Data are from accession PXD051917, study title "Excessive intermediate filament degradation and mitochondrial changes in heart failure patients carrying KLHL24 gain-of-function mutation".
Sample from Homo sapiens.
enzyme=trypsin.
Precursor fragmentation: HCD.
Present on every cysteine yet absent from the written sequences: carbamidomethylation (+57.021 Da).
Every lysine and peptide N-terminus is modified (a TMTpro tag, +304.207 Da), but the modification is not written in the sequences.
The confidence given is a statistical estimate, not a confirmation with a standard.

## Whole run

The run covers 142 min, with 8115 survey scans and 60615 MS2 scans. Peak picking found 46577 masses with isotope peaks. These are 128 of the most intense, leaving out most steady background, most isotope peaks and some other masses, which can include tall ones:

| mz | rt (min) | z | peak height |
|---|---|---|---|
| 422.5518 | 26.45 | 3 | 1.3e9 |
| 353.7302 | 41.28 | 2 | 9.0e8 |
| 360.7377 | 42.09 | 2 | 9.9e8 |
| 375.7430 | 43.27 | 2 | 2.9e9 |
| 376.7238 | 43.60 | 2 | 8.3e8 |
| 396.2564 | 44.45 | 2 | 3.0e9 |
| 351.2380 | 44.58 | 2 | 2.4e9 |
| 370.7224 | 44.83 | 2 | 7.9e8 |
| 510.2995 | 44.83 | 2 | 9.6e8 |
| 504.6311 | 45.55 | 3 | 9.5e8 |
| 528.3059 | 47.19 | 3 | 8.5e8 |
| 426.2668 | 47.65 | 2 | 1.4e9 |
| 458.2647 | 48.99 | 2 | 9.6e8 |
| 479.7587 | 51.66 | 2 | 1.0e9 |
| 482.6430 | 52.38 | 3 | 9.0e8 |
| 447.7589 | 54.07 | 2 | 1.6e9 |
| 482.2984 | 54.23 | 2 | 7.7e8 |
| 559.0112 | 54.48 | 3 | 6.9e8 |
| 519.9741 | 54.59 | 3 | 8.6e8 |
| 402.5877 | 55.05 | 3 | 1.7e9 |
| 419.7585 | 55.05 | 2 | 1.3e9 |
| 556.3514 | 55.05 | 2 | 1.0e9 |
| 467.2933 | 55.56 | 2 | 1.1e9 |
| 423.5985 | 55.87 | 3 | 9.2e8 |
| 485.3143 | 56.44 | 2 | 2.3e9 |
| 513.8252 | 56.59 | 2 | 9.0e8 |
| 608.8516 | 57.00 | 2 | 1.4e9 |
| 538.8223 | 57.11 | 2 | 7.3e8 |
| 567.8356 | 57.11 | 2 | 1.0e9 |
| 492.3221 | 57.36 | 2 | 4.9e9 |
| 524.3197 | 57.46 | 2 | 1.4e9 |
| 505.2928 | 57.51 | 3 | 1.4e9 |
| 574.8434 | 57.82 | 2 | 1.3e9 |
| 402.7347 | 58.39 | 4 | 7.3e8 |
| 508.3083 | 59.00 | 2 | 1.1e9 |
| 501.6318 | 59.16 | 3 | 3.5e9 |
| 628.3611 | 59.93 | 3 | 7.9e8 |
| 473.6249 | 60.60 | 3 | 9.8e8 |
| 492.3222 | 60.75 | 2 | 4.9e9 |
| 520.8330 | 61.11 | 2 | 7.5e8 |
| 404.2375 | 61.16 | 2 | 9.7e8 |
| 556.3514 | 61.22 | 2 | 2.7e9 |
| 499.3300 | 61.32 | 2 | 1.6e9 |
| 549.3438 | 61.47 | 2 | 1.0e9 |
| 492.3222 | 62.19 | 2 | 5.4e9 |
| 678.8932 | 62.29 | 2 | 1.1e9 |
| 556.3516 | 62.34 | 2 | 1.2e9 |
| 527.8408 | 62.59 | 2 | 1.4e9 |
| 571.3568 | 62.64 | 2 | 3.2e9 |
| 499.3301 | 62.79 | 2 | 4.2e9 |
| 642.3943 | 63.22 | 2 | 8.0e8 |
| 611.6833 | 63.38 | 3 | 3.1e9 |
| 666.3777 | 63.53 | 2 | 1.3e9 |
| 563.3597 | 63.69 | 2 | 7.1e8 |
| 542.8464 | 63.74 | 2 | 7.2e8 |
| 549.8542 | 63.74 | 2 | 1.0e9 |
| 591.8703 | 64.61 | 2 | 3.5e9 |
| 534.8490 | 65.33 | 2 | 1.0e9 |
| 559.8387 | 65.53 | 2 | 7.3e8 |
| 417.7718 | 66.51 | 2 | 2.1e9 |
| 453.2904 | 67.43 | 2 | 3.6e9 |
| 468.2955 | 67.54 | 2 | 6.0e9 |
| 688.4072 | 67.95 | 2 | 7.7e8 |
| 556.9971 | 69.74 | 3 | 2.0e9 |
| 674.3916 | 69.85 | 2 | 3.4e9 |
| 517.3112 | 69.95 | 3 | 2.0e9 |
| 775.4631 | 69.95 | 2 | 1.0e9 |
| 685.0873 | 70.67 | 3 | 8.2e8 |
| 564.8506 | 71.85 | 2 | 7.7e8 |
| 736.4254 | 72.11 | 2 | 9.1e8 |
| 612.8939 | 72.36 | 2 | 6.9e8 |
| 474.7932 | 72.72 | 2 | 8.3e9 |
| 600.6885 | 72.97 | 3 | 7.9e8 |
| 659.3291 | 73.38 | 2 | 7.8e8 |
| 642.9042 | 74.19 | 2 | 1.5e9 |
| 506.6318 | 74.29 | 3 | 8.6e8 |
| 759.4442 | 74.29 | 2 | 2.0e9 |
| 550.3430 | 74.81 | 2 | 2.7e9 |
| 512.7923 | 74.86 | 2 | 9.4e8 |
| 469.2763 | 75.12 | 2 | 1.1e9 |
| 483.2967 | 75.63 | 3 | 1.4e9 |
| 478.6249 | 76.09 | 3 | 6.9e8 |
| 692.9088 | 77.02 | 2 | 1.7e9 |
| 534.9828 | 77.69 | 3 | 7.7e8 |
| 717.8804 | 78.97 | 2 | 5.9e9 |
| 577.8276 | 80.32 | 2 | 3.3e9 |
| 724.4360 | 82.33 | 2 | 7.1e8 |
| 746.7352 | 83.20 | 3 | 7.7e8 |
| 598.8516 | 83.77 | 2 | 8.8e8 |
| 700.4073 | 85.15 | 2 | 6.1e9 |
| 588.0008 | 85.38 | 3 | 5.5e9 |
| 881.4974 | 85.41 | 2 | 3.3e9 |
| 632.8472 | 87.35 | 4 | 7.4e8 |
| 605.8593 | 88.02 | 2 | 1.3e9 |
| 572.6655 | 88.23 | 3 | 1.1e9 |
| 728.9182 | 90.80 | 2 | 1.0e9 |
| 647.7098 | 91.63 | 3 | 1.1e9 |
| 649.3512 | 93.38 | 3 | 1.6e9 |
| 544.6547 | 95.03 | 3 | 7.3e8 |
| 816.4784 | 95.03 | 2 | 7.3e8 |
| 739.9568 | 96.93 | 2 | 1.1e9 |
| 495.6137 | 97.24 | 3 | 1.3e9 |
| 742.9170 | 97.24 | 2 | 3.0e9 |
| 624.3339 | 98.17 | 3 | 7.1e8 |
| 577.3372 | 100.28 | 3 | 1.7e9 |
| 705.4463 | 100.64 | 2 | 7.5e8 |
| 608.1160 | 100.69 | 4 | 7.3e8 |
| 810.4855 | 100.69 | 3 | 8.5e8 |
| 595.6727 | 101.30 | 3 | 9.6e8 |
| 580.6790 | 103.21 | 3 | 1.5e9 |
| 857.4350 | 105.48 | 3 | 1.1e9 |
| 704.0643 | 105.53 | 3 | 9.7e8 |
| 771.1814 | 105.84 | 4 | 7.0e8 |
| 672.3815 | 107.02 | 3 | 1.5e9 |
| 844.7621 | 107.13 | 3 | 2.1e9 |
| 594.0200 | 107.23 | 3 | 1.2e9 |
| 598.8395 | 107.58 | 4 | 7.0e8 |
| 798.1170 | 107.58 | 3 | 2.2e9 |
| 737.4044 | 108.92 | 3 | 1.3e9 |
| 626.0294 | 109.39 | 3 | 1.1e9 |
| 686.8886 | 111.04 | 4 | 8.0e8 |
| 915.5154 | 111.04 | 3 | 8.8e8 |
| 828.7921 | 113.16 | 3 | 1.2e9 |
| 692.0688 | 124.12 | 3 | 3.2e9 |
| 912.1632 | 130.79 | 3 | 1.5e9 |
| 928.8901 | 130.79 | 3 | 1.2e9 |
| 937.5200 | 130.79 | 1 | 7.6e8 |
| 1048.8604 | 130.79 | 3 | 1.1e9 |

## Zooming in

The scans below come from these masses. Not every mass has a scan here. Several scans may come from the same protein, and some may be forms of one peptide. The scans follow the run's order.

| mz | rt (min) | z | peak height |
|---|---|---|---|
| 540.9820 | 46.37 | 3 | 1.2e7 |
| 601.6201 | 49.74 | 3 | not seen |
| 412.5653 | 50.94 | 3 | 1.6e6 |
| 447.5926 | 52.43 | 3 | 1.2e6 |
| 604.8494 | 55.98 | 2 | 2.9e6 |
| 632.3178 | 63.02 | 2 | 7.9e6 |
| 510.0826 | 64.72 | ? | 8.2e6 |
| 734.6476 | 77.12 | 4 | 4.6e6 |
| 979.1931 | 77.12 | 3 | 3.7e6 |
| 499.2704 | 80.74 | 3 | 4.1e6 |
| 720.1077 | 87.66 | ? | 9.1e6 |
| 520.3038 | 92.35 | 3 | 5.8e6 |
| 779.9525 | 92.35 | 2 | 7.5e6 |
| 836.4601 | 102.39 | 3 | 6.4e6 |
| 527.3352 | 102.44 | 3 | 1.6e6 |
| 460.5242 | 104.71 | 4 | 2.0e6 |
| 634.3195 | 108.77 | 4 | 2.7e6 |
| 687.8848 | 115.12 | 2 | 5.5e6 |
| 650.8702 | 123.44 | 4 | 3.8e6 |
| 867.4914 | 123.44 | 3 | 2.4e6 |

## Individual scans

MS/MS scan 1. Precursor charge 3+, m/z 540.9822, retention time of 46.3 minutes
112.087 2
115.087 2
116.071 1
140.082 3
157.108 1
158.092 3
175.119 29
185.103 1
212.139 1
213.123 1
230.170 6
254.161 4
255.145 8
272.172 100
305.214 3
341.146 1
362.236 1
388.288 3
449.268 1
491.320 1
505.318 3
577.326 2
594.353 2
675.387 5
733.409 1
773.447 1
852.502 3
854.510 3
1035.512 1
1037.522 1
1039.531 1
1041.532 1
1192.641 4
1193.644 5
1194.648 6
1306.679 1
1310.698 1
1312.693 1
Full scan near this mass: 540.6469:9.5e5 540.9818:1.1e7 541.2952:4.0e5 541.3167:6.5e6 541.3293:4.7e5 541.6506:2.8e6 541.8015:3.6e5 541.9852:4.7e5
Proposed peptide: GSQKPQDPR - firm
Annotated peaks:
* 112.087 = imm. R-NH3
* 157.108 = y1-H2O
* 158.092 = y1-NH3
* 175.119 = y1
* 254.161 = y2-H2O
* 255.145 = y2-NH3
* 272.172 = y2
* 305.214 = tag ion
* 341.146 = internal-PQD
* 362.236 = b1
* 449.268 = b2
* 505.318 = b4++
* 577.326 = b3
* 675.387 = b7++
* 773.447 = internal-KPQD

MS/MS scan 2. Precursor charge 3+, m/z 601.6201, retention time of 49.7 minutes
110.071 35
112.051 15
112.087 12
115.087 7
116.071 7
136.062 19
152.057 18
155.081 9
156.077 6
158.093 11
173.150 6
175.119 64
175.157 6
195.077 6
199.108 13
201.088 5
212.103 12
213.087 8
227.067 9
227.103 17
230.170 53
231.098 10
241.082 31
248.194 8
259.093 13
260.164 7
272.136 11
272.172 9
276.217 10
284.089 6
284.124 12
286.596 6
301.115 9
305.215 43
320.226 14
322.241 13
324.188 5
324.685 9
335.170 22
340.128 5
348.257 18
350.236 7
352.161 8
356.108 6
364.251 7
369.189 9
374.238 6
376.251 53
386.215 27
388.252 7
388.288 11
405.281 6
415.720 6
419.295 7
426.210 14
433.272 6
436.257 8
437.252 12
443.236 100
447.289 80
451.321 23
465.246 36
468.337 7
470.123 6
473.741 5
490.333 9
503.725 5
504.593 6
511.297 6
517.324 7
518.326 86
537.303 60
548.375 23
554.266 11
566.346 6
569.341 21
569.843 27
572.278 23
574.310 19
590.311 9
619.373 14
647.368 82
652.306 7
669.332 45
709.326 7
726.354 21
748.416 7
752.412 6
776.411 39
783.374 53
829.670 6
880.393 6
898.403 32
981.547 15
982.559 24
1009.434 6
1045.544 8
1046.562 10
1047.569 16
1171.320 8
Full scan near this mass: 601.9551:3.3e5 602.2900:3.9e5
Proposed peptide: AAAEEEDGGPEGPNR - firm
Annotated peaks:
* 112.087 = imm. R-NH3
* 155.081 = internal-GP
* 158.093 = y1-NH3
* 175.119 = y1
* 199.108 = internal-PE-CO
* 201.088 = internal-AE
* 212.103 = internal-PN
* 227.103 = internal-PE
* 231.098 = internal-EE-CO
* 241.082 = internal-EE-H2O
* 259.093 = internal-EE
* 272.136 = y2-NH3
* 284.124 = internal-GPE
* 305.215 = tag ion
* 335.170 = y6++
* 348.257 = a1
* 369.189 = y3-NH3
* 376.251 = b1
* 386.215 = y3
* 419.295 = a2
* 426.210 = y4-NH3
* 443.236 = y4
* 447.289 = b2
* 490.333 = a3
* 518.326 = b3
* 554.266 = y5-H2O
* 572.278 = y5
* 619.373 = a4
* 647.368 = b4
* 652.306 = y6-NH3
* 669.332 = y6
* 709.326 = y7-NH3
* 726.354 = y7
* 748.416 = a5
* 776.411 = b5
* 783.374 = y8
* 880.393 = y9-H2O
* 898.403 = y9
* 1009.434 = y10-H2O

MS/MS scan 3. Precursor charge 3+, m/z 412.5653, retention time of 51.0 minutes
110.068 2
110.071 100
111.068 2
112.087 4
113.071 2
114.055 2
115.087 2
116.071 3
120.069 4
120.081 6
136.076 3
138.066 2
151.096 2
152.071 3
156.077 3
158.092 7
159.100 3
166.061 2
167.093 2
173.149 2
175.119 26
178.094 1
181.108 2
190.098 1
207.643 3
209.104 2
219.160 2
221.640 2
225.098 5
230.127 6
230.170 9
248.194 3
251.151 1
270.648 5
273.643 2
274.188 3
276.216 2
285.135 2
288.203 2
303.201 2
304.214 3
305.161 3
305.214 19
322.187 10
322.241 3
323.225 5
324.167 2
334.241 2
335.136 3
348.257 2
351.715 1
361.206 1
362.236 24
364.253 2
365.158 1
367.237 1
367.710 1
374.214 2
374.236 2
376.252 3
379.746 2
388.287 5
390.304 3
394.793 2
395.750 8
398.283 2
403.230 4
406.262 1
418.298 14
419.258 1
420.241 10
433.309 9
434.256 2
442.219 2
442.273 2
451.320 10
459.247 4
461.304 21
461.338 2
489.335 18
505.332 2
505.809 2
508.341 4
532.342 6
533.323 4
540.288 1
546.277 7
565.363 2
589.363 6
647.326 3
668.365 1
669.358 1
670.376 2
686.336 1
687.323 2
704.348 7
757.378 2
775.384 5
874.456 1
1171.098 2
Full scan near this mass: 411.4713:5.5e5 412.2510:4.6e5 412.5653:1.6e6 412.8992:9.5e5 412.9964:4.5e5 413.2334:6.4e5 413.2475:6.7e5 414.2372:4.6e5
Proposed peptide: GVAGTSHFR - firm
Annotated peaks:
* 110.071 = imm. H
* 112.087 = imm. R-NH3
* 120.081 = imm. F
* 158.092 = y1-NH3
* 175.119 = y1
* 225.098 = internal-SH
* 230.127 = y3++
* 273.643 = y4++
* 285.135 = internal-HF
* 305.161 = y2-NH3
* 305.214 = tag ion
* 322.187 = y2
* 324.167 = y5++
* 334.241 = a1
* 362.236 = b1
* 433.309 = a2
* 442.219 = y3-NH3
* 459.247 = y3
* 461.304 = b2
* 532.342 = b3
* 546.277 = y4
* 589.363 = b4
* 647.326 = y5
* 686.336 = y6-H2O
* 687.323 = y6-NH3
* 704.348 = y6
* 757.378 = y7-H2O
* 775.384 = y7
* 874.456 = y8

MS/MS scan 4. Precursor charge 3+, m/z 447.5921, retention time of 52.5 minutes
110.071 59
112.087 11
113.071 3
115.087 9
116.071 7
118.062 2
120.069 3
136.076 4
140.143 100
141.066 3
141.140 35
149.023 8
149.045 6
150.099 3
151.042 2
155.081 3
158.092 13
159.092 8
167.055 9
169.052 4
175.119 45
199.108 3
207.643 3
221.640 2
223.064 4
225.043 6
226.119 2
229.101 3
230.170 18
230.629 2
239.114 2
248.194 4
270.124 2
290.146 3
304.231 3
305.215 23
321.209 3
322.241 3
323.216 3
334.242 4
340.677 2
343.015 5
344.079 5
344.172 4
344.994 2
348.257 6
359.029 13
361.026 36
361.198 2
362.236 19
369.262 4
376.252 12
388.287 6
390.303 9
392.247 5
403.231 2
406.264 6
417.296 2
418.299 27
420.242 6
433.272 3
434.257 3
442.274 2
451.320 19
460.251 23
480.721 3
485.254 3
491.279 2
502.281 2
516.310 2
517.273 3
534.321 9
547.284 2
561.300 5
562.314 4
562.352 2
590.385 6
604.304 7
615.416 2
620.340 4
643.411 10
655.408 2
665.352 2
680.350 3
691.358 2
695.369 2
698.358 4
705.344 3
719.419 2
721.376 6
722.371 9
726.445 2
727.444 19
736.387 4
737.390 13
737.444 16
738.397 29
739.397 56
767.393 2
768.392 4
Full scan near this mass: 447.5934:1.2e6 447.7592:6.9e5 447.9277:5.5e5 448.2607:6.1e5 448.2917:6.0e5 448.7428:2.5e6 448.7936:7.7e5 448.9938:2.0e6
Proposed peptide: LPQHTPTSR - good
Annotated peaks:
* 110.071 = imm. H
* 112.087 = imm. R-NH3
* 158.092 = y1-NH3
* 175.119 = y1
* 230.629 = y4++
* 305.215 = tag ion
* 340.677 = y6-H2O++
* 390.303 = a1
* 418.299 = b1
* 460.251 = y4
* 561.300 = y5
* 615.416 = a3
* 643.411 = b3
* 680.350 = y6-H2O
* 698.358 = y6

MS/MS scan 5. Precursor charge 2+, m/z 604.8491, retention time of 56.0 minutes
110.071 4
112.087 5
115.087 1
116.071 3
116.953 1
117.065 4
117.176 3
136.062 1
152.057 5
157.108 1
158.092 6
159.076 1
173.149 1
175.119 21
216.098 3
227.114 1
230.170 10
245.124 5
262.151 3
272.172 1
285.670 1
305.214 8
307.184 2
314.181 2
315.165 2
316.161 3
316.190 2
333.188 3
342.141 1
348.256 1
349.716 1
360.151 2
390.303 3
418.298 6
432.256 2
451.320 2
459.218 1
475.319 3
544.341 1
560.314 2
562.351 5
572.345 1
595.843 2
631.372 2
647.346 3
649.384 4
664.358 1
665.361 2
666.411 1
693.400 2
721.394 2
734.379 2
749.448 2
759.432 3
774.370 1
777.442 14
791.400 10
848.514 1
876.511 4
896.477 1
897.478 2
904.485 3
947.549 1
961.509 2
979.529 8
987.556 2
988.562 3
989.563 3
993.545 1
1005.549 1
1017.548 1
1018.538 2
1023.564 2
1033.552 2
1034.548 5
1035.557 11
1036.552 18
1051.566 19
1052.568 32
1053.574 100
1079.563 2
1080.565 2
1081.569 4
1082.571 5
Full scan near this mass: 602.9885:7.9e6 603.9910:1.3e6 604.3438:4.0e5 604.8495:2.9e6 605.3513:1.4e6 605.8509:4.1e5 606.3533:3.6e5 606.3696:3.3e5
Proposed peptide: LGSSQVASR - firm
Annotated peaks:
* 112.087 = imm. R-NH3
* 157.108 = y1-H2O
* 158.092 = y1-NH3
* 175.119 = y1
* 245.124 = y2-NH3
* 262.151 = y2
* 305.214 = tag ion
* 315.165 = internal-SQV
* 316.161 = y3-NH3
* 333.188 = y3
* 360.151 = internal-GSSQ
* 390.303 = a1
* 418.298 = b1
* 432.256 = y4
* 475.319 = b2
* 544.341 = b3-H2O
* 560.314 = y5
* 562.351 = b3
* 595.843 = precursor-H2O++
* 631.372 = b4-H2O
* 647.346 = y6
* 649.384 = b4
* 734.379 = y7
* 749.448 = a5
* 759.432 = b5-H2O
* 774.370 = y8-NH3
* 777.442 = b5
* 791.400 = y8
* 848.514 = a6
* 876.511 = b6
* 947.549 = b7
* 1017.548 = b8-NH3

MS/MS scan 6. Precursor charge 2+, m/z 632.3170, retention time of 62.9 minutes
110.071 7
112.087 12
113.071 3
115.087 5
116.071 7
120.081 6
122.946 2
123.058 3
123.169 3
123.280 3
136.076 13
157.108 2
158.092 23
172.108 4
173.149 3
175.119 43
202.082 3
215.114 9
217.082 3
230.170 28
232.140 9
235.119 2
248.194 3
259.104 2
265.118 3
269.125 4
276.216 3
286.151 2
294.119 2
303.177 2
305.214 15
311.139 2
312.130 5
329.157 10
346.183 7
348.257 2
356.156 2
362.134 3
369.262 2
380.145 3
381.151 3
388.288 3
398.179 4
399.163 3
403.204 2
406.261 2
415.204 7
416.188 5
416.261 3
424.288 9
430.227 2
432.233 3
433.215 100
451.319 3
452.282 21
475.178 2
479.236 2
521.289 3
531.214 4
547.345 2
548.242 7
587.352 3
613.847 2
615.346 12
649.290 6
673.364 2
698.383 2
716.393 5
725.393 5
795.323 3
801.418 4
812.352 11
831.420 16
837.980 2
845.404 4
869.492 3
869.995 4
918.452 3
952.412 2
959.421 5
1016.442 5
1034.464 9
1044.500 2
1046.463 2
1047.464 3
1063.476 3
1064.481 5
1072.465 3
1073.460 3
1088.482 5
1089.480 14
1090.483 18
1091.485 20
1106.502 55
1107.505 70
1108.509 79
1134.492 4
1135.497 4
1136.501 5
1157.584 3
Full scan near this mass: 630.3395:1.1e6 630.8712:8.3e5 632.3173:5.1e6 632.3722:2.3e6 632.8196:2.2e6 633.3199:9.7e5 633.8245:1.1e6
Proposed peptide: FYTDSNGR - firm
Annotated peaks:
* 112.087 = imm. R-NH3
* 120.081 = imm. F
* 136.076 = imm. Y
* 157.108 = y1-H2O
* 158.092 = y1-NH3
* 175.119 = y1
* 215.114 = y2-NH3
* 232.140 = y2
* 259.104 = internal-SNG
* 305.214 = tag ion
* 329.157 = y3-NH3
* 346.183 = y3
* 362.134 = internal-YTD-H2O
* 380.145 = internal-YTD
* 415.204 = y4-H2O
* 416.188 = y4-NH3
* 424.288 = a1
* 433.215 = y4
* 452.282 = b1
* 531.214 = y5-NH3
* 548.242 = y5
* 587.352 = a2
* 615.346 = b2
* 649.290 = y6
* 698.383 = b3-H2O
* 716.393 = b3
* 795.323 = y7-NH3
* 812.352 = y7
* 831.420 = b4
* 918.452 = b5
Looks chimeric with: KLNEQQELQR/3 at m/z 632.04, with y2 303.177, y3 416.261, y5 673.364, y6 801.418, y8 1044.500, y9 1157.584

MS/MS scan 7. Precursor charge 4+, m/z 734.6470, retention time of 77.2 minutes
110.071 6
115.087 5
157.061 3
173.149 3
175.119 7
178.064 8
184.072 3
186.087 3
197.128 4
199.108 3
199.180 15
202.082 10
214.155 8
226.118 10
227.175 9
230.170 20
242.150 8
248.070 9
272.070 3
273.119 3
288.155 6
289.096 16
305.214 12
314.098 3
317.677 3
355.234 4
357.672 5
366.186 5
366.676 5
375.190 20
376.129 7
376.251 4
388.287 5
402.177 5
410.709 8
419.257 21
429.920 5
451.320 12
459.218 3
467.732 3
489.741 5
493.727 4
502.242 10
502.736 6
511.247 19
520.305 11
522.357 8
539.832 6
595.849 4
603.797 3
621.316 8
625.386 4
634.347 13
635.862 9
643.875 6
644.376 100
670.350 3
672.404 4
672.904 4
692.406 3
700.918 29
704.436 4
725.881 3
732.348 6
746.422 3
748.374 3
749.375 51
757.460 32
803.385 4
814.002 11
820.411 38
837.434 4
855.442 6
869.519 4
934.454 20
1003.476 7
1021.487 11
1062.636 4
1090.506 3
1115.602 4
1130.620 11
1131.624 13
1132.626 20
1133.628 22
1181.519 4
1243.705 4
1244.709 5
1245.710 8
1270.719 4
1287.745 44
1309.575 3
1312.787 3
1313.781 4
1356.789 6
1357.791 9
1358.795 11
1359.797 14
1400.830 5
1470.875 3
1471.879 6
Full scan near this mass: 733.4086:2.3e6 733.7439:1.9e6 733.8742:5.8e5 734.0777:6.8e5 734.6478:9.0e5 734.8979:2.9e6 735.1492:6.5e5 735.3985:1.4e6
Proposed peptide: NTNDANSCQIIIPQNQVNRK - firm
Annotated peaks:
* 184.072 = internal-NS-H2O
* 186.087 = internal-AN
* 199.180 = internal-II-CO
* 202.082 = internal-NS
* 214.155 = internal-QI-CO
* 226.118 = internal-PQ
* 227.175 = internal-II
* 242.150 = internal-QI
* 248.070 = internal-SC
* 273.119 = internal-ANS
* 289.096 = internal-CQ
* 305.214 = tag ion
* 355.234 = internal-QII
* 376.129 = internal-SCQ
* 402.177 = internal-CQI
* 419.257 = b1
* 429.920 = y8+++
* 451.320 = y1
* 520.305 = b2
* 595.849 = y7++
* 634.347 = b3
* 635.862 = y8-NH3++
* 644.376 = y8++
* 692.406 = y9-NH3++
* 700.918 = y9++
* 704.436 = y3-NH3
* 732.348 = b4-NH3
* 749.375 = b4
* 757.460 = y10++
* 803.385 = b5-NH3
* 814.002 = y11++
* 820.411 = b5
* 869.519 = y12-NH3++
* 934.454 = b6
* 1003.476 = b7-H2O
* 1021.487 = b7
* 1062.636 = y6
* 1181.519 = b8
* 1270.719 = y8-NH3
* 1287.745 = y8
* 1309.575 = b9
* 1400.830 = y9

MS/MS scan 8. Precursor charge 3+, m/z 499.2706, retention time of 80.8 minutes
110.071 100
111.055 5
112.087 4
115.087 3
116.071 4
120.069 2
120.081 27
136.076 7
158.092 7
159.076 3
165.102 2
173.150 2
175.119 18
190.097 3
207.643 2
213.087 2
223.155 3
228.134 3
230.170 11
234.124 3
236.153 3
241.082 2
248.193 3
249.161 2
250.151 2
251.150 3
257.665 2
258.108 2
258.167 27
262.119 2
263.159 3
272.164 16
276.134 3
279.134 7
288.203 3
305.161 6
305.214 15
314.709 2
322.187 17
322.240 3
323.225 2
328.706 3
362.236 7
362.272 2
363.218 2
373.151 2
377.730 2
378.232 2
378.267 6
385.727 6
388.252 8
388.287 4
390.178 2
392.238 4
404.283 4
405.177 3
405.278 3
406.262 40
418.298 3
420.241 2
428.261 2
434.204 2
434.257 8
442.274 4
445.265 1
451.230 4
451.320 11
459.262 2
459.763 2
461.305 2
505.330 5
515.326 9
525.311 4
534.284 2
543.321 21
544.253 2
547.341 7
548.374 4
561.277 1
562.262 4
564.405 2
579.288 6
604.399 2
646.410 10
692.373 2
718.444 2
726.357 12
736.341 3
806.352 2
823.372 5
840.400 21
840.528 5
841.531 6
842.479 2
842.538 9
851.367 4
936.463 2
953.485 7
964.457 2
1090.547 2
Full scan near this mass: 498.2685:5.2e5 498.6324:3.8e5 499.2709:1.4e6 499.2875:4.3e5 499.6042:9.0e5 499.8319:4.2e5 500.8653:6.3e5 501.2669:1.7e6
Proposed peptide: THLNFQEFR - firm
Annotated peaks:
* 110.071 = imm. H
* 112.087 = imm. R-NH3
* 120.081 = imm. F
* 158.092 = y1-NH3
* 175.119 = y1
* 223.155 = internal-HL-CO
* 228.134 = internal-LN
* 234.124 = internal-NF-CO
* 251.150 = internal-HL
* 258.108 = internal-QE
* 262.119 = internal-NF
* 263.159 = b2-H2O++
* 272.164 = b2++
* 276.134 = internal-FQ
* 305.161 = y2-NH3
* 305.214 = tag ion
* 322.187 = y2
* 328.706 = b3++
* 378.267 = a1
* 385.727 = b4++
* 390.178 = internal-NFQ
* 405.177 = internal-FQE
* 406.262 = b1
* 434.204 = y3-NH3
* 451.230 = y3
* 459.262 = b5++
* 459.763 = b5++ isotope
* 515.326 = a2
* 525.311 = b2-H2O
* 543.321 = b2
* 561.277 = y4-H2O
* 562.262 = y4-NH3
* 579.288 = y4
* 726.357 = y5
* 823.372 = y6-NH3
* 840.400 = y6
* 936.463 = y7-NH3
* 953.485 = y7
* 1090.547 = y8

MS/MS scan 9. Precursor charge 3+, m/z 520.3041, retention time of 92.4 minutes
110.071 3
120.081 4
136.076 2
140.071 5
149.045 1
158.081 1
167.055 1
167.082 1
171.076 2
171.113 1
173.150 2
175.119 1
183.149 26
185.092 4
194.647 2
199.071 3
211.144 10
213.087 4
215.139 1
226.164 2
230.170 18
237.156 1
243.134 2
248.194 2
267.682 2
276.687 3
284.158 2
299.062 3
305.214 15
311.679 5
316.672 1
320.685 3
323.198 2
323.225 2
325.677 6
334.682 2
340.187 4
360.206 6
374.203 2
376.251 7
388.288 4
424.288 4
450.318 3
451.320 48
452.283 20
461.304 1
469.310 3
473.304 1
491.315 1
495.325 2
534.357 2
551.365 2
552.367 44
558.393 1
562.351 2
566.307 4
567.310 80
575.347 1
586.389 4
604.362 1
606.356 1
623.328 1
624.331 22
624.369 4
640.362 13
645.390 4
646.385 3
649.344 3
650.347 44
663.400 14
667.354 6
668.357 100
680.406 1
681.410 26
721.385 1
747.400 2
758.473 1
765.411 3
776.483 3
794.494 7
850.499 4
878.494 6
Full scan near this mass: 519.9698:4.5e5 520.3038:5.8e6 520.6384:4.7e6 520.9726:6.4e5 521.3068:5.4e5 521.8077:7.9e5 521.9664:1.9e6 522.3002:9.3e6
Proposed peptide: FDTPLETK - firm
Annotated peaks:
* 120.081 = imm. F
* 183.149 = internal-PL-CO
* 211.144 = internal-PL
* 215.139 = internal-LE-CO
* 226.164 = y1++
* 243.134 = internal-LE
* 267.682 = y2-H2O++
* 276.687 = y2++
* 305.214 = tag ion
* 340.187 = internal-PLE
* 424.288 = a1
* 451.320 = y1
* 452.283 = b1
* 534.357 = y2-H2O
* 552.367 = y2
* 567.310 = b2
* 640.362 = a3
* 650.347 = b3-H2O
* 663.400 = y3-H2O
* 668.357 = b3
* 681.410 = y3
* 747.400 = b4-H2O
* 765.411 = b4
* 776.483 = y4-H2O
* 794.494 = y4
* 850.499 = a5
* 878.494 = b5

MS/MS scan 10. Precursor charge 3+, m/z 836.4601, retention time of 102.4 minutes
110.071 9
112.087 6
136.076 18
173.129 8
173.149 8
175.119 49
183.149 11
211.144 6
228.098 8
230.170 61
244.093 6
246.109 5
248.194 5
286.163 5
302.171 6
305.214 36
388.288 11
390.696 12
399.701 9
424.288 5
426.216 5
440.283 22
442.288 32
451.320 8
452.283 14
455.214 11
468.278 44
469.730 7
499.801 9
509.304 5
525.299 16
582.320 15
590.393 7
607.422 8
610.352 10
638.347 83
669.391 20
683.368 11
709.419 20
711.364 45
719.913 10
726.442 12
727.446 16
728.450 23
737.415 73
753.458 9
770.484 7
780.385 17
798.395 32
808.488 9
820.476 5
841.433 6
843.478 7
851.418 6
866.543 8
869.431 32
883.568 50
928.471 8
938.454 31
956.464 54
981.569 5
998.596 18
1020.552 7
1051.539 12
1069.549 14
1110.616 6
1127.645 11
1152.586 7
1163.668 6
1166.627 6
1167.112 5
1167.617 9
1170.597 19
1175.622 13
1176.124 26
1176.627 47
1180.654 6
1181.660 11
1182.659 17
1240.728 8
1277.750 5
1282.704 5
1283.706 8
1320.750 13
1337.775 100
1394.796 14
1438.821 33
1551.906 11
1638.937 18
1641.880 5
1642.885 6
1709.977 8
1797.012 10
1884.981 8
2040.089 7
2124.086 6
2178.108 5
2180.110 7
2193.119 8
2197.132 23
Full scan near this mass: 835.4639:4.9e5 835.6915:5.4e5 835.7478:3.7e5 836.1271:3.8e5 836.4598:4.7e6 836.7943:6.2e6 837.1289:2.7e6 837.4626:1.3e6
Proposed peptide: YGGESASITPLEDLYKR - firm
Annotated peaks:
* 112.087 = imm. R-NH3
* 136.076 = imm. Y
* 175.119 = y1
* 183.149 = internal-PL-CO
* 211.144 = internal-PL
* 228.098 = internal-SAS-H2O
* 244.093 = internal-GGE
* 246.109 = internal-SAS
* 302.171 = internal-SIT
* 305.214 = tag ion
* 440.283 = a1
* 442.288 = y4++
* 455.214 = internal-PLED
* 468.278 = b1
* 499.801 = y5++
* 525.299 = b2
* 582.320 = b3
* 590.393 = y2-NH3
* 607.422 = y2
* 669.391 = y8++
* 683.368 = a4
* 711.364 = b4
* 719.913 = y9++
* 753.458 = y3-NH3
* 770.484 = y3
* 780.385 = b5-H2O
* 798.395 = b5
* 841.433 = a6
* 851.418 = b6-H2O
* 866.543 = y4-NH3
* 869.431 = b6
* 883.568 = y4
* 928.471 = a7
* 938.454 = b7-H2O
* 956.464 = b7
* 981.569 = y5-NH3
* 998.596 = y5
* 1020.552 = y16++
* 1051.539 = b8-H2O
* 1069.549 = b8
* 1110.616 = y6-NH3
* 1127.645 = y6
* 1152.586 = b9-H2O
* 1170.597 = b9
* 1240.728 = y7
* 1320.750 = y8-NH3
* 1337.775 = y8
* 1438.821 = y9
* 1551.906 = y10
* 1638.937 = y11
* 1709.977 = y12
* 1797.012 = y13
* 2040.089 = y16

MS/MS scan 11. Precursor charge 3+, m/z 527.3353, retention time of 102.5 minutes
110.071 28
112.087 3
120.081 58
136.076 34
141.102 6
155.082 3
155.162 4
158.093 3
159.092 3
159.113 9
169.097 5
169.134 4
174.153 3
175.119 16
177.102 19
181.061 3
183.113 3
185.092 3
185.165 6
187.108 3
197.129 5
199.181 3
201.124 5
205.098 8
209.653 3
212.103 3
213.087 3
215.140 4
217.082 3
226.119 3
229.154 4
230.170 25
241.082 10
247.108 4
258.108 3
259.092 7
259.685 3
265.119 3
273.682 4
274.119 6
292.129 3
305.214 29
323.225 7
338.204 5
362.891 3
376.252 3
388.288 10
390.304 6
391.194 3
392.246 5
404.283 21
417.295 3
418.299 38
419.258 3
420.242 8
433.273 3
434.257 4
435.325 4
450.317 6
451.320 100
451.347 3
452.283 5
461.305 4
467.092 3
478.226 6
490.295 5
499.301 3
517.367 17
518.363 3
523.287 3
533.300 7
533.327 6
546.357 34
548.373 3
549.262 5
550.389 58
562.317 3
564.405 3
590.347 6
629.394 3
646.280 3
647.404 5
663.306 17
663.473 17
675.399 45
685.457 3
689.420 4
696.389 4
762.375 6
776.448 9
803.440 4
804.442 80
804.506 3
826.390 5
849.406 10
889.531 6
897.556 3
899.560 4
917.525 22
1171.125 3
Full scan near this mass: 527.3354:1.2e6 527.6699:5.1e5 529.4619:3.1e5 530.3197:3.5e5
Proposed peptide: LQEELLVK - firm
Annotated peaks:
* 241.082 = internal-EE-H2O
* 258.108 = internal-QE
* 259.092 = internal-EE
* 305.214 = tag ion
* 390.304 = a1
* 418.299 = b1
* 451.320 = y1
* 518.363 = a2
* 546.357 = b2
* 550.389 = y2
* 647.404 = a3
* 663.473 = y3
* 675.399 = b3
* 776.448 = a4
* 804.442 = b4
* 889.531 = a5
* 917.525 = b5

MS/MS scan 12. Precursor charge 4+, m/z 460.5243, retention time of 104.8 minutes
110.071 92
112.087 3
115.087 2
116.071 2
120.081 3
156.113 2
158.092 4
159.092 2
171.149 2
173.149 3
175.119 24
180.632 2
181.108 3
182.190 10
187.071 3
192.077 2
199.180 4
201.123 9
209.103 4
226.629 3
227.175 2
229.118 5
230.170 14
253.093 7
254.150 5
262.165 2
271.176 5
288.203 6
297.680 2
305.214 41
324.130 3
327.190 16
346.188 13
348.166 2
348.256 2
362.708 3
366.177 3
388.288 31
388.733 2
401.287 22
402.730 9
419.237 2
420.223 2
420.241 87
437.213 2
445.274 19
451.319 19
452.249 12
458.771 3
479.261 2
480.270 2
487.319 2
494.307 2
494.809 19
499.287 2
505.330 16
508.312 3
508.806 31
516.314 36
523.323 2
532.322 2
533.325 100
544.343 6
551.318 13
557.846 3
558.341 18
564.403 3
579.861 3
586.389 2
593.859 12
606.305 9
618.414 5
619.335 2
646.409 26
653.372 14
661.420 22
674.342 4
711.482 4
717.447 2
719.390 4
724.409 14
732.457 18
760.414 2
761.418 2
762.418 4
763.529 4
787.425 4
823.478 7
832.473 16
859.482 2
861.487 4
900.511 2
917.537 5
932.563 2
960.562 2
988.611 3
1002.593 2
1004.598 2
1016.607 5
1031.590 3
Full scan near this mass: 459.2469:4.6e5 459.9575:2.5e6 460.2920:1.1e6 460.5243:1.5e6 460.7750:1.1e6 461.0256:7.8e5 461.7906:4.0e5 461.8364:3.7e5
Proposed peptide: DRDLLVVAHDLIR - firm
Annotated peaks:
* 110.071 = imm. H
* 112.087 = imm. R-NH3
* 158.092 = y1-NH3
* 175.119 = y1
* 181.108 = internal-AH-CO
* 199.180 = internal-LL-CO
* 201.123 = internal-DL-CO
* 209.103 = internal-AH
* 227.175 = internal-LL
* 229.118 = internal-DL
* 253.093 = internal-HD
* 271.176 = y2-NH3
* 288.203 = y2
* 305.214 = tag ion
* 324.130 = internal-AHD
* 327.190 = y5++
* 346.188 = b3++
* 362.708 = y6++
* 366.177 = internal-HDL
* 401.287 = y3
* 402.730 = b4++
* 420.241 = b1
* 437.213 = internal-AHDL
* 479.261 = internal-HDLI
* 480.270 = b10+++
* 499.287 = y4-NH3
* 508.806 = b6++
* 516.314 = y4
* 558.341 = b7++
* 593.859 = b8++
* 653.372 = y5
* 674.342 = b3-NH3
* 724.409 = y6
* 787.425 = b4-NH3
* 823.478 = y7
* 900.511 = b5-NH3
* 917.537 = b5
* 988.611 = a6
* 1016.607 = b6

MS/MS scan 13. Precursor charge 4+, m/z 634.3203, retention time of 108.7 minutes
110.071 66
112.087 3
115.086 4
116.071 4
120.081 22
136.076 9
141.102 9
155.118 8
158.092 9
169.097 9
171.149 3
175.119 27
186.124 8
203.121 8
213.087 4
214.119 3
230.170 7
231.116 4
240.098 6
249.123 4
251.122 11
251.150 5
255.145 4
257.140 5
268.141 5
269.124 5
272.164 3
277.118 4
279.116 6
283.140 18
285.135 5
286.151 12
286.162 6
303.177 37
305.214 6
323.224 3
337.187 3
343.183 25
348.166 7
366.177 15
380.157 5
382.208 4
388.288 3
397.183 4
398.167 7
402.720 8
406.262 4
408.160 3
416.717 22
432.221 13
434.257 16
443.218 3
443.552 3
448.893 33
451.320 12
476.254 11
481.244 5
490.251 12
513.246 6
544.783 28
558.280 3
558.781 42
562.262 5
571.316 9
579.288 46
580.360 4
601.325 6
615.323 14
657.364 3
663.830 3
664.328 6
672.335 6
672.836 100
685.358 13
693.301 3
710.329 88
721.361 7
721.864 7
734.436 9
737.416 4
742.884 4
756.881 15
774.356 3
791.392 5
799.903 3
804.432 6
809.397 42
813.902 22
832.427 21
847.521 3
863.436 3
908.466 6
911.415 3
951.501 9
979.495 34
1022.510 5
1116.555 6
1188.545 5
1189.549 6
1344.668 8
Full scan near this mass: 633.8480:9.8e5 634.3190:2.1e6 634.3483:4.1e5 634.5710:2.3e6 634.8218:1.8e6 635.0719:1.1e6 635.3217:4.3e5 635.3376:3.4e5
Proposed peptide: EHNFFHLDPANVVMFEQR - firm
Annotated peaks:
* 110.071 = imm. H
* 112.087 = imm. R-NH3
* 120.081 = imm. F
* 141.102 = internal-PA-CO
* 158.092 = y1-NH3
* 169.097 = internal-PA
* 175.119 = y1
* 186.124 = internal-NV-CO
* 203.121 = internal-VM-CO
* 213.087 = internal-DP
* 214.119 = internal-NV
* 231.116 = internal-VM
* 249.123 = internal-FE-CO
* 251.122 = internal-MF-CO
* 251.150 = internal-HL
* 257.140 = internal-FH-CO
* 277.118 = internal-FE
* 279.116 = internal-MF
* 283.140 = internal-PAN
* 285.135 = internal-FH
* 286.151 = y2-NH3
* 286.162 = b2++
* 303.177 = y2
* 305.214 = tag ion
* 343.183 = b3++
* 366.177 = internal-HLD
* 382.208 = internal-PANV
* 398.167 = internal-DPAN
* 406.262 = a1
* 408.160 = internal-MFE
* 416.717 = b4++
* 432.221 = y3
* 434.257 = b1
* 448.893 = b8+++
* 481.244 = b9+++
* 490.251 = b5++
* 513.246 = internal-FHLD
* 558.781 = b6++
* 562.262 = y4-NH3
* 571.316 = b2
* 579.288 = y4
* 615.323 = b7++
* 657.364 = a3
* 663.830 = b8-H2O++
* 664.328 = b8-NH3++
* 672.836 = b8++
* 685.358 = b3
* 693.301 = y5-NH3
* 710.329 = y5
* 721.361 = b9++
* 721.864 = b9++ isotope
* 756.881 = b10++
* 791.392 = y6-H2O
* 804.432 = a4
* 809.397 = y6
* 813.902 = b11++
* 832.427 = b4
* 863.436 = b12++
* 908.466 = y7
* 951.501 = a5
* 979.495 = b5
* 1022.510 = y8
* 1116.555 = b6
* 1344.668 = b8

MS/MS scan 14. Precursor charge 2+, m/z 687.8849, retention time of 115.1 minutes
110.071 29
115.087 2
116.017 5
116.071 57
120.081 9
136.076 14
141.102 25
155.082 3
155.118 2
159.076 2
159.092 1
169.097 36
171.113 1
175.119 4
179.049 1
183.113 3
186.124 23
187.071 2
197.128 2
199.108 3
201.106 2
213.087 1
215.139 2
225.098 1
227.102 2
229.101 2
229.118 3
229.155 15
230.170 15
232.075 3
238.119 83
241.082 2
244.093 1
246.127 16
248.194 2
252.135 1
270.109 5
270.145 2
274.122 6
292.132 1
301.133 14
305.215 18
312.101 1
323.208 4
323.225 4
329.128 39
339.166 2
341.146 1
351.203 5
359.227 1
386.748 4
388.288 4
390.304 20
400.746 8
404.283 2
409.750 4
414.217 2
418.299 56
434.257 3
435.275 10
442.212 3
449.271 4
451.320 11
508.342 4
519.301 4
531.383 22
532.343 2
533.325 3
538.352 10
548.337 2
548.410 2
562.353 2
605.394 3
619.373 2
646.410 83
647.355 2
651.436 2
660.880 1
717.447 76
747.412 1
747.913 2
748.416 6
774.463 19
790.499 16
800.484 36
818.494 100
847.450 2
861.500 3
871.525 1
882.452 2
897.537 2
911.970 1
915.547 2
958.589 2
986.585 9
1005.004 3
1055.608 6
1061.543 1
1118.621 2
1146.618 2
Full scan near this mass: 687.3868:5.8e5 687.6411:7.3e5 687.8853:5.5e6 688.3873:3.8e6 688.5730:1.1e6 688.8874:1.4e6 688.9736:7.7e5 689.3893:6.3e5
Proposed peptide: ILDATPACLP - firm
Annotated peaks:
* 116.071 = y1
* 141.102 = internal-PA-CO
* 159.076 = internal-DA-CO
* 169.097 = internal-PA
* 171.113 = internal-TP-CO
* 187.071 = internal-DA
* 199.108 = internal-TP
* 229.118 = internal-LD
* 229.155 = y2
* 232.075 = internal-AC
* 246.127 = internal-CL-CO
* 252.135 = internal-ATP-H2O
* 270.145 = internal-ATP
* 274.122 = internal-CL
* 305.215 = tag ion
* 329.128 = internal-PAC
* 390.304 = a1
* 418.299 = b1
* 442.212 = y4-H2O
* 531.383 = b2
* 646.410 = b3
* 717.447 = b4
* 790.499 = a5
* 800.484 = b5-H2O
* 818.494 = b5
* 897.537 = b6-H2O
* 915.547 = b6
* 958.589 = a7
* 986.585 = b7
* 1118.621 = a8
* 1146.618 = b8

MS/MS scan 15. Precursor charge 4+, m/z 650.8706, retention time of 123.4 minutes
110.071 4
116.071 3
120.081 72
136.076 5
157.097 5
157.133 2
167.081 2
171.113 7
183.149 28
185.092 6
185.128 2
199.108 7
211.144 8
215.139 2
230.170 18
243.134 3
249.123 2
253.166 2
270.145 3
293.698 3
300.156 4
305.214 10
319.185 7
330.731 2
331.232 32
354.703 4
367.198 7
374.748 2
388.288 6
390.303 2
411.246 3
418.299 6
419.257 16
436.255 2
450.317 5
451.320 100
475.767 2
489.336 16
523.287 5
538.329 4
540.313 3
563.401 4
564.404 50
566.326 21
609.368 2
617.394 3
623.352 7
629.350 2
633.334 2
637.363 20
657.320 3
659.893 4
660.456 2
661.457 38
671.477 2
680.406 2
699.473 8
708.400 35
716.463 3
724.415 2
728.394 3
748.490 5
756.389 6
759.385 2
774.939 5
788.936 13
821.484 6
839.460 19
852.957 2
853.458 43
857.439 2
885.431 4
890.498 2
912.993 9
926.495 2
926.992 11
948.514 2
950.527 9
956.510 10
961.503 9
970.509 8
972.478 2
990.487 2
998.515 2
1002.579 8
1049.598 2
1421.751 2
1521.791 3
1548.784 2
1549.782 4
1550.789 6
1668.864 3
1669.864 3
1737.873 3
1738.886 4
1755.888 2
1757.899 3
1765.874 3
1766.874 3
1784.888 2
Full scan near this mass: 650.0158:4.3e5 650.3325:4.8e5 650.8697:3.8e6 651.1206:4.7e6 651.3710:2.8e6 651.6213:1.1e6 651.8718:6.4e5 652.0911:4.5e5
Proposed peptide: NFAALEVLREEEFSPLK - firm
Annotated peaks:
* 120.081 = imm. F
* 157.097 = internal-SP-CO
* 157.133 = internal-AL-CO
* 167.081 = internal-SP-H2O
* 183.149 = internal-PL-CO
* 185.092 = internal-SP
* 185.128 = internal-AL
* 211.144 = internal-PL
* 215.139 = internal-LE-CO
* 243.134 = internal-LE
* 305.214 = tag ion
* 331.232 = y3++
* 374.748 = y4++
* 419.257 = b1
* 451.320 = y1
* 538.329 = a2
* 564.404 = y2
* 566.326 = b2
* 609.368 = a3
* 633.334 = y8-NH3++
* 637.363 = b3
* 659.893 = b9++
* 661.457 = y3
* 680.406 = a4
* 708.400 = b4
* 724.415 = b10++
* 748.490 = y4
* 788.936 = b11++
* 821.484 = b5
* 853.458 = b12++
* 890.498 = y12++
* 926.992 = b13++
* 950.527 = b6
* 961.503 = b14-H2O++
* 970.509 = b14++
* 1049.598 = b7
* 1421.751 = y9-NH3

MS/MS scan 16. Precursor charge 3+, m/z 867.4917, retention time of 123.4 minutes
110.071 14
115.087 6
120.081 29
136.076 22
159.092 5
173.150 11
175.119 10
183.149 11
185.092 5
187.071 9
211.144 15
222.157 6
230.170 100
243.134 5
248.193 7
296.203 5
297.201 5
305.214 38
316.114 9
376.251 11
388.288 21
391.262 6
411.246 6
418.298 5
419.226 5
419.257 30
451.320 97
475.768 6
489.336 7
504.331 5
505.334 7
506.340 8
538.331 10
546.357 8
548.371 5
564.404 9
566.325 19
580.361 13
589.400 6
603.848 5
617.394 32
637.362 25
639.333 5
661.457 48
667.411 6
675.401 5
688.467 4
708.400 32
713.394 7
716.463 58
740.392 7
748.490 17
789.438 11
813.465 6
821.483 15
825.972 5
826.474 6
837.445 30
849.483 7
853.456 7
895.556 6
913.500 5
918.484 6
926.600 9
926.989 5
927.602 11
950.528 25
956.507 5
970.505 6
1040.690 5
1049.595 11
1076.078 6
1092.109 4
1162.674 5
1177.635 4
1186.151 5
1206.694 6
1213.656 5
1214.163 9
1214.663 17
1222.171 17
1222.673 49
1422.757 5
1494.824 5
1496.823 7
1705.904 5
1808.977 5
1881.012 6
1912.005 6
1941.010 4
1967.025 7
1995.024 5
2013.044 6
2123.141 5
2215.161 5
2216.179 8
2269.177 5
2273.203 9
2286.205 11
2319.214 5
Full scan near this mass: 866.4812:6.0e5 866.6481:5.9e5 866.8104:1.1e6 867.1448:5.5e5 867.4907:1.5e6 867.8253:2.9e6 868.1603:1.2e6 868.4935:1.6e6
The same neutral mass as scan 15, at another charge and at about the same time. The peaks in common include scan 15's b7, b12++, b13++, b14++, y1, y2, y3 and y4.
Proposed peptide: NFAALEVLREEEFSPLK - firm
Annotated peaks:
* 120.081 = imm. F
* 305.214 = tag ion
* 391.262 = a1
* 419.257 = b1
* 451.320 = y1
* 538.331 = a2
* 564.404 = y2
* 566.325 = b2
* 637.362 = b3
* 661.457 = y3
* 708.400 = b4
* 748.490 = y4
* 821.483 = b5
* 825.972 = y11++
* 826.474 = y11++ isotope
* 853.456 = b12++
* 895.556 = y5
* 918.484 = b13-NH3++
* 926.989 = b13++
* 950.528 = b6
* 970.505 = b14++
* 1049.595 = b7
* 1162.674 = b8
* 1705.904 = b12

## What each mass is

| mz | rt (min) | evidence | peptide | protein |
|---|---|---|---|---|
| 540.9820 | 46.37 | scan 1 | GSQKPQDPR | RNF5 |
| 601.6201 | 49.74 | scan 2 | AAAEEEDGGPEGPNR | RNF5 |
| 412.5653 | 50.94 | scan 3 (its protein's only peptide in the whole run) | GVAGTSHFR | FARP2 (rests on one peptide) |
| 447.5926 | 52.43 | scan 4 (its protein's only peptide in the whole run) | LPQHTPTSR | LMF1 (rests on one peptide) |
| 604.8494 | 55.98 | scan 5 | LGSSQVASR | INTS1 |
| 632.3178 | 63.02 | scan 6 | FYTDSNGR | MAN2B1 |
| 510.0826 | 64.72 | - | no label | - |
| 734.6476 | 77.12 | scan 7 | NTNDANSCQIIIPQNQVNRK | GDI2 (or a close relative) |
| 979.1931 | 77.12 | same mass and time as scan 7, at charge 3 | NTNDANSCQIIIPQNQVNRK | GDI2 (or a close relative) |
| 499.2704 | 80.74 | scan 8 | THLNFQEFR | INTS1 |
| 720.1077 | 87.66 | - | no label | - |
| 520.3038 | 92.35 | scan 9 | FDTPLETK | MAN2B1 |
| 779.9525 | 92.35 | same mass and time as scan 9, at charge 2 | FDTPLETK | MAN2B1 |
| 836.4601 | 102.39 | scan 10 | YGGESASITPLEDLYKR | GDI2 |
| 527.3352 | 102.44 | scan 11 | LQEELLVK | AKAP9 |
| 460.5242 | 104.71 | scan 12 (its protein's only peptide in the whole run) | DRDLLVVAHDLIR | FAM118A (rests on one peptide) |
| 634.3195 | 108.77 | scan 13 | EHNFFHLDPANVVMFEQR | UAP1L1 |
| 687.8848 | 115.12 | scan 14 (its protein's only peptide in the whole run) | ILDATPACLP | NUBP2 (rests on one peptide) |
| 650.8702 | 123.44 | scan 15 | NFAALEVLREEEFSPLK | UAP1L1 |
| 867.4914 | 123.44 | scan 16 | NFAALEVLREEEFSPLK | UAP1L1 |

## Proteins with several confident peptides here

- Scans 1 and 2: 2 peptides of E3 ubiquitin-protein ligase RNF5 (RNF5, Q99942). These scans cover residues 2-16 and 83-91 of its 180 residues.
- Scans 5 and 8: 2 peptides of Integrator complex subunit 1 (INTS1, Q8N201). These scans cover residues 979-987 and 1892-1900 of its 2190 residues.
- Scans 6 and 9: 2 peptides of Lysosomal alpha-mannosidase (MAN2B1, O00754). These scans cover residues 733-740 and 743-750 of its 1011 residues.
- Scans 7 and 10: 2 peptides of Rab GDP dissociation inhibitor beta (GDI2, P50395). These scans cover residues 39-55 and 310-329 of its 445 residues. 1 of the peptides could also come from a close relative.
- Scans 13, 15 and 16: 2 peptides of UDP-N-acetylhexosamine pyrophosphorylase-like protein 1 (UAP1L1, Q3KQV9). These scans cover residues 183-200 and 394-410 of its 507 residues.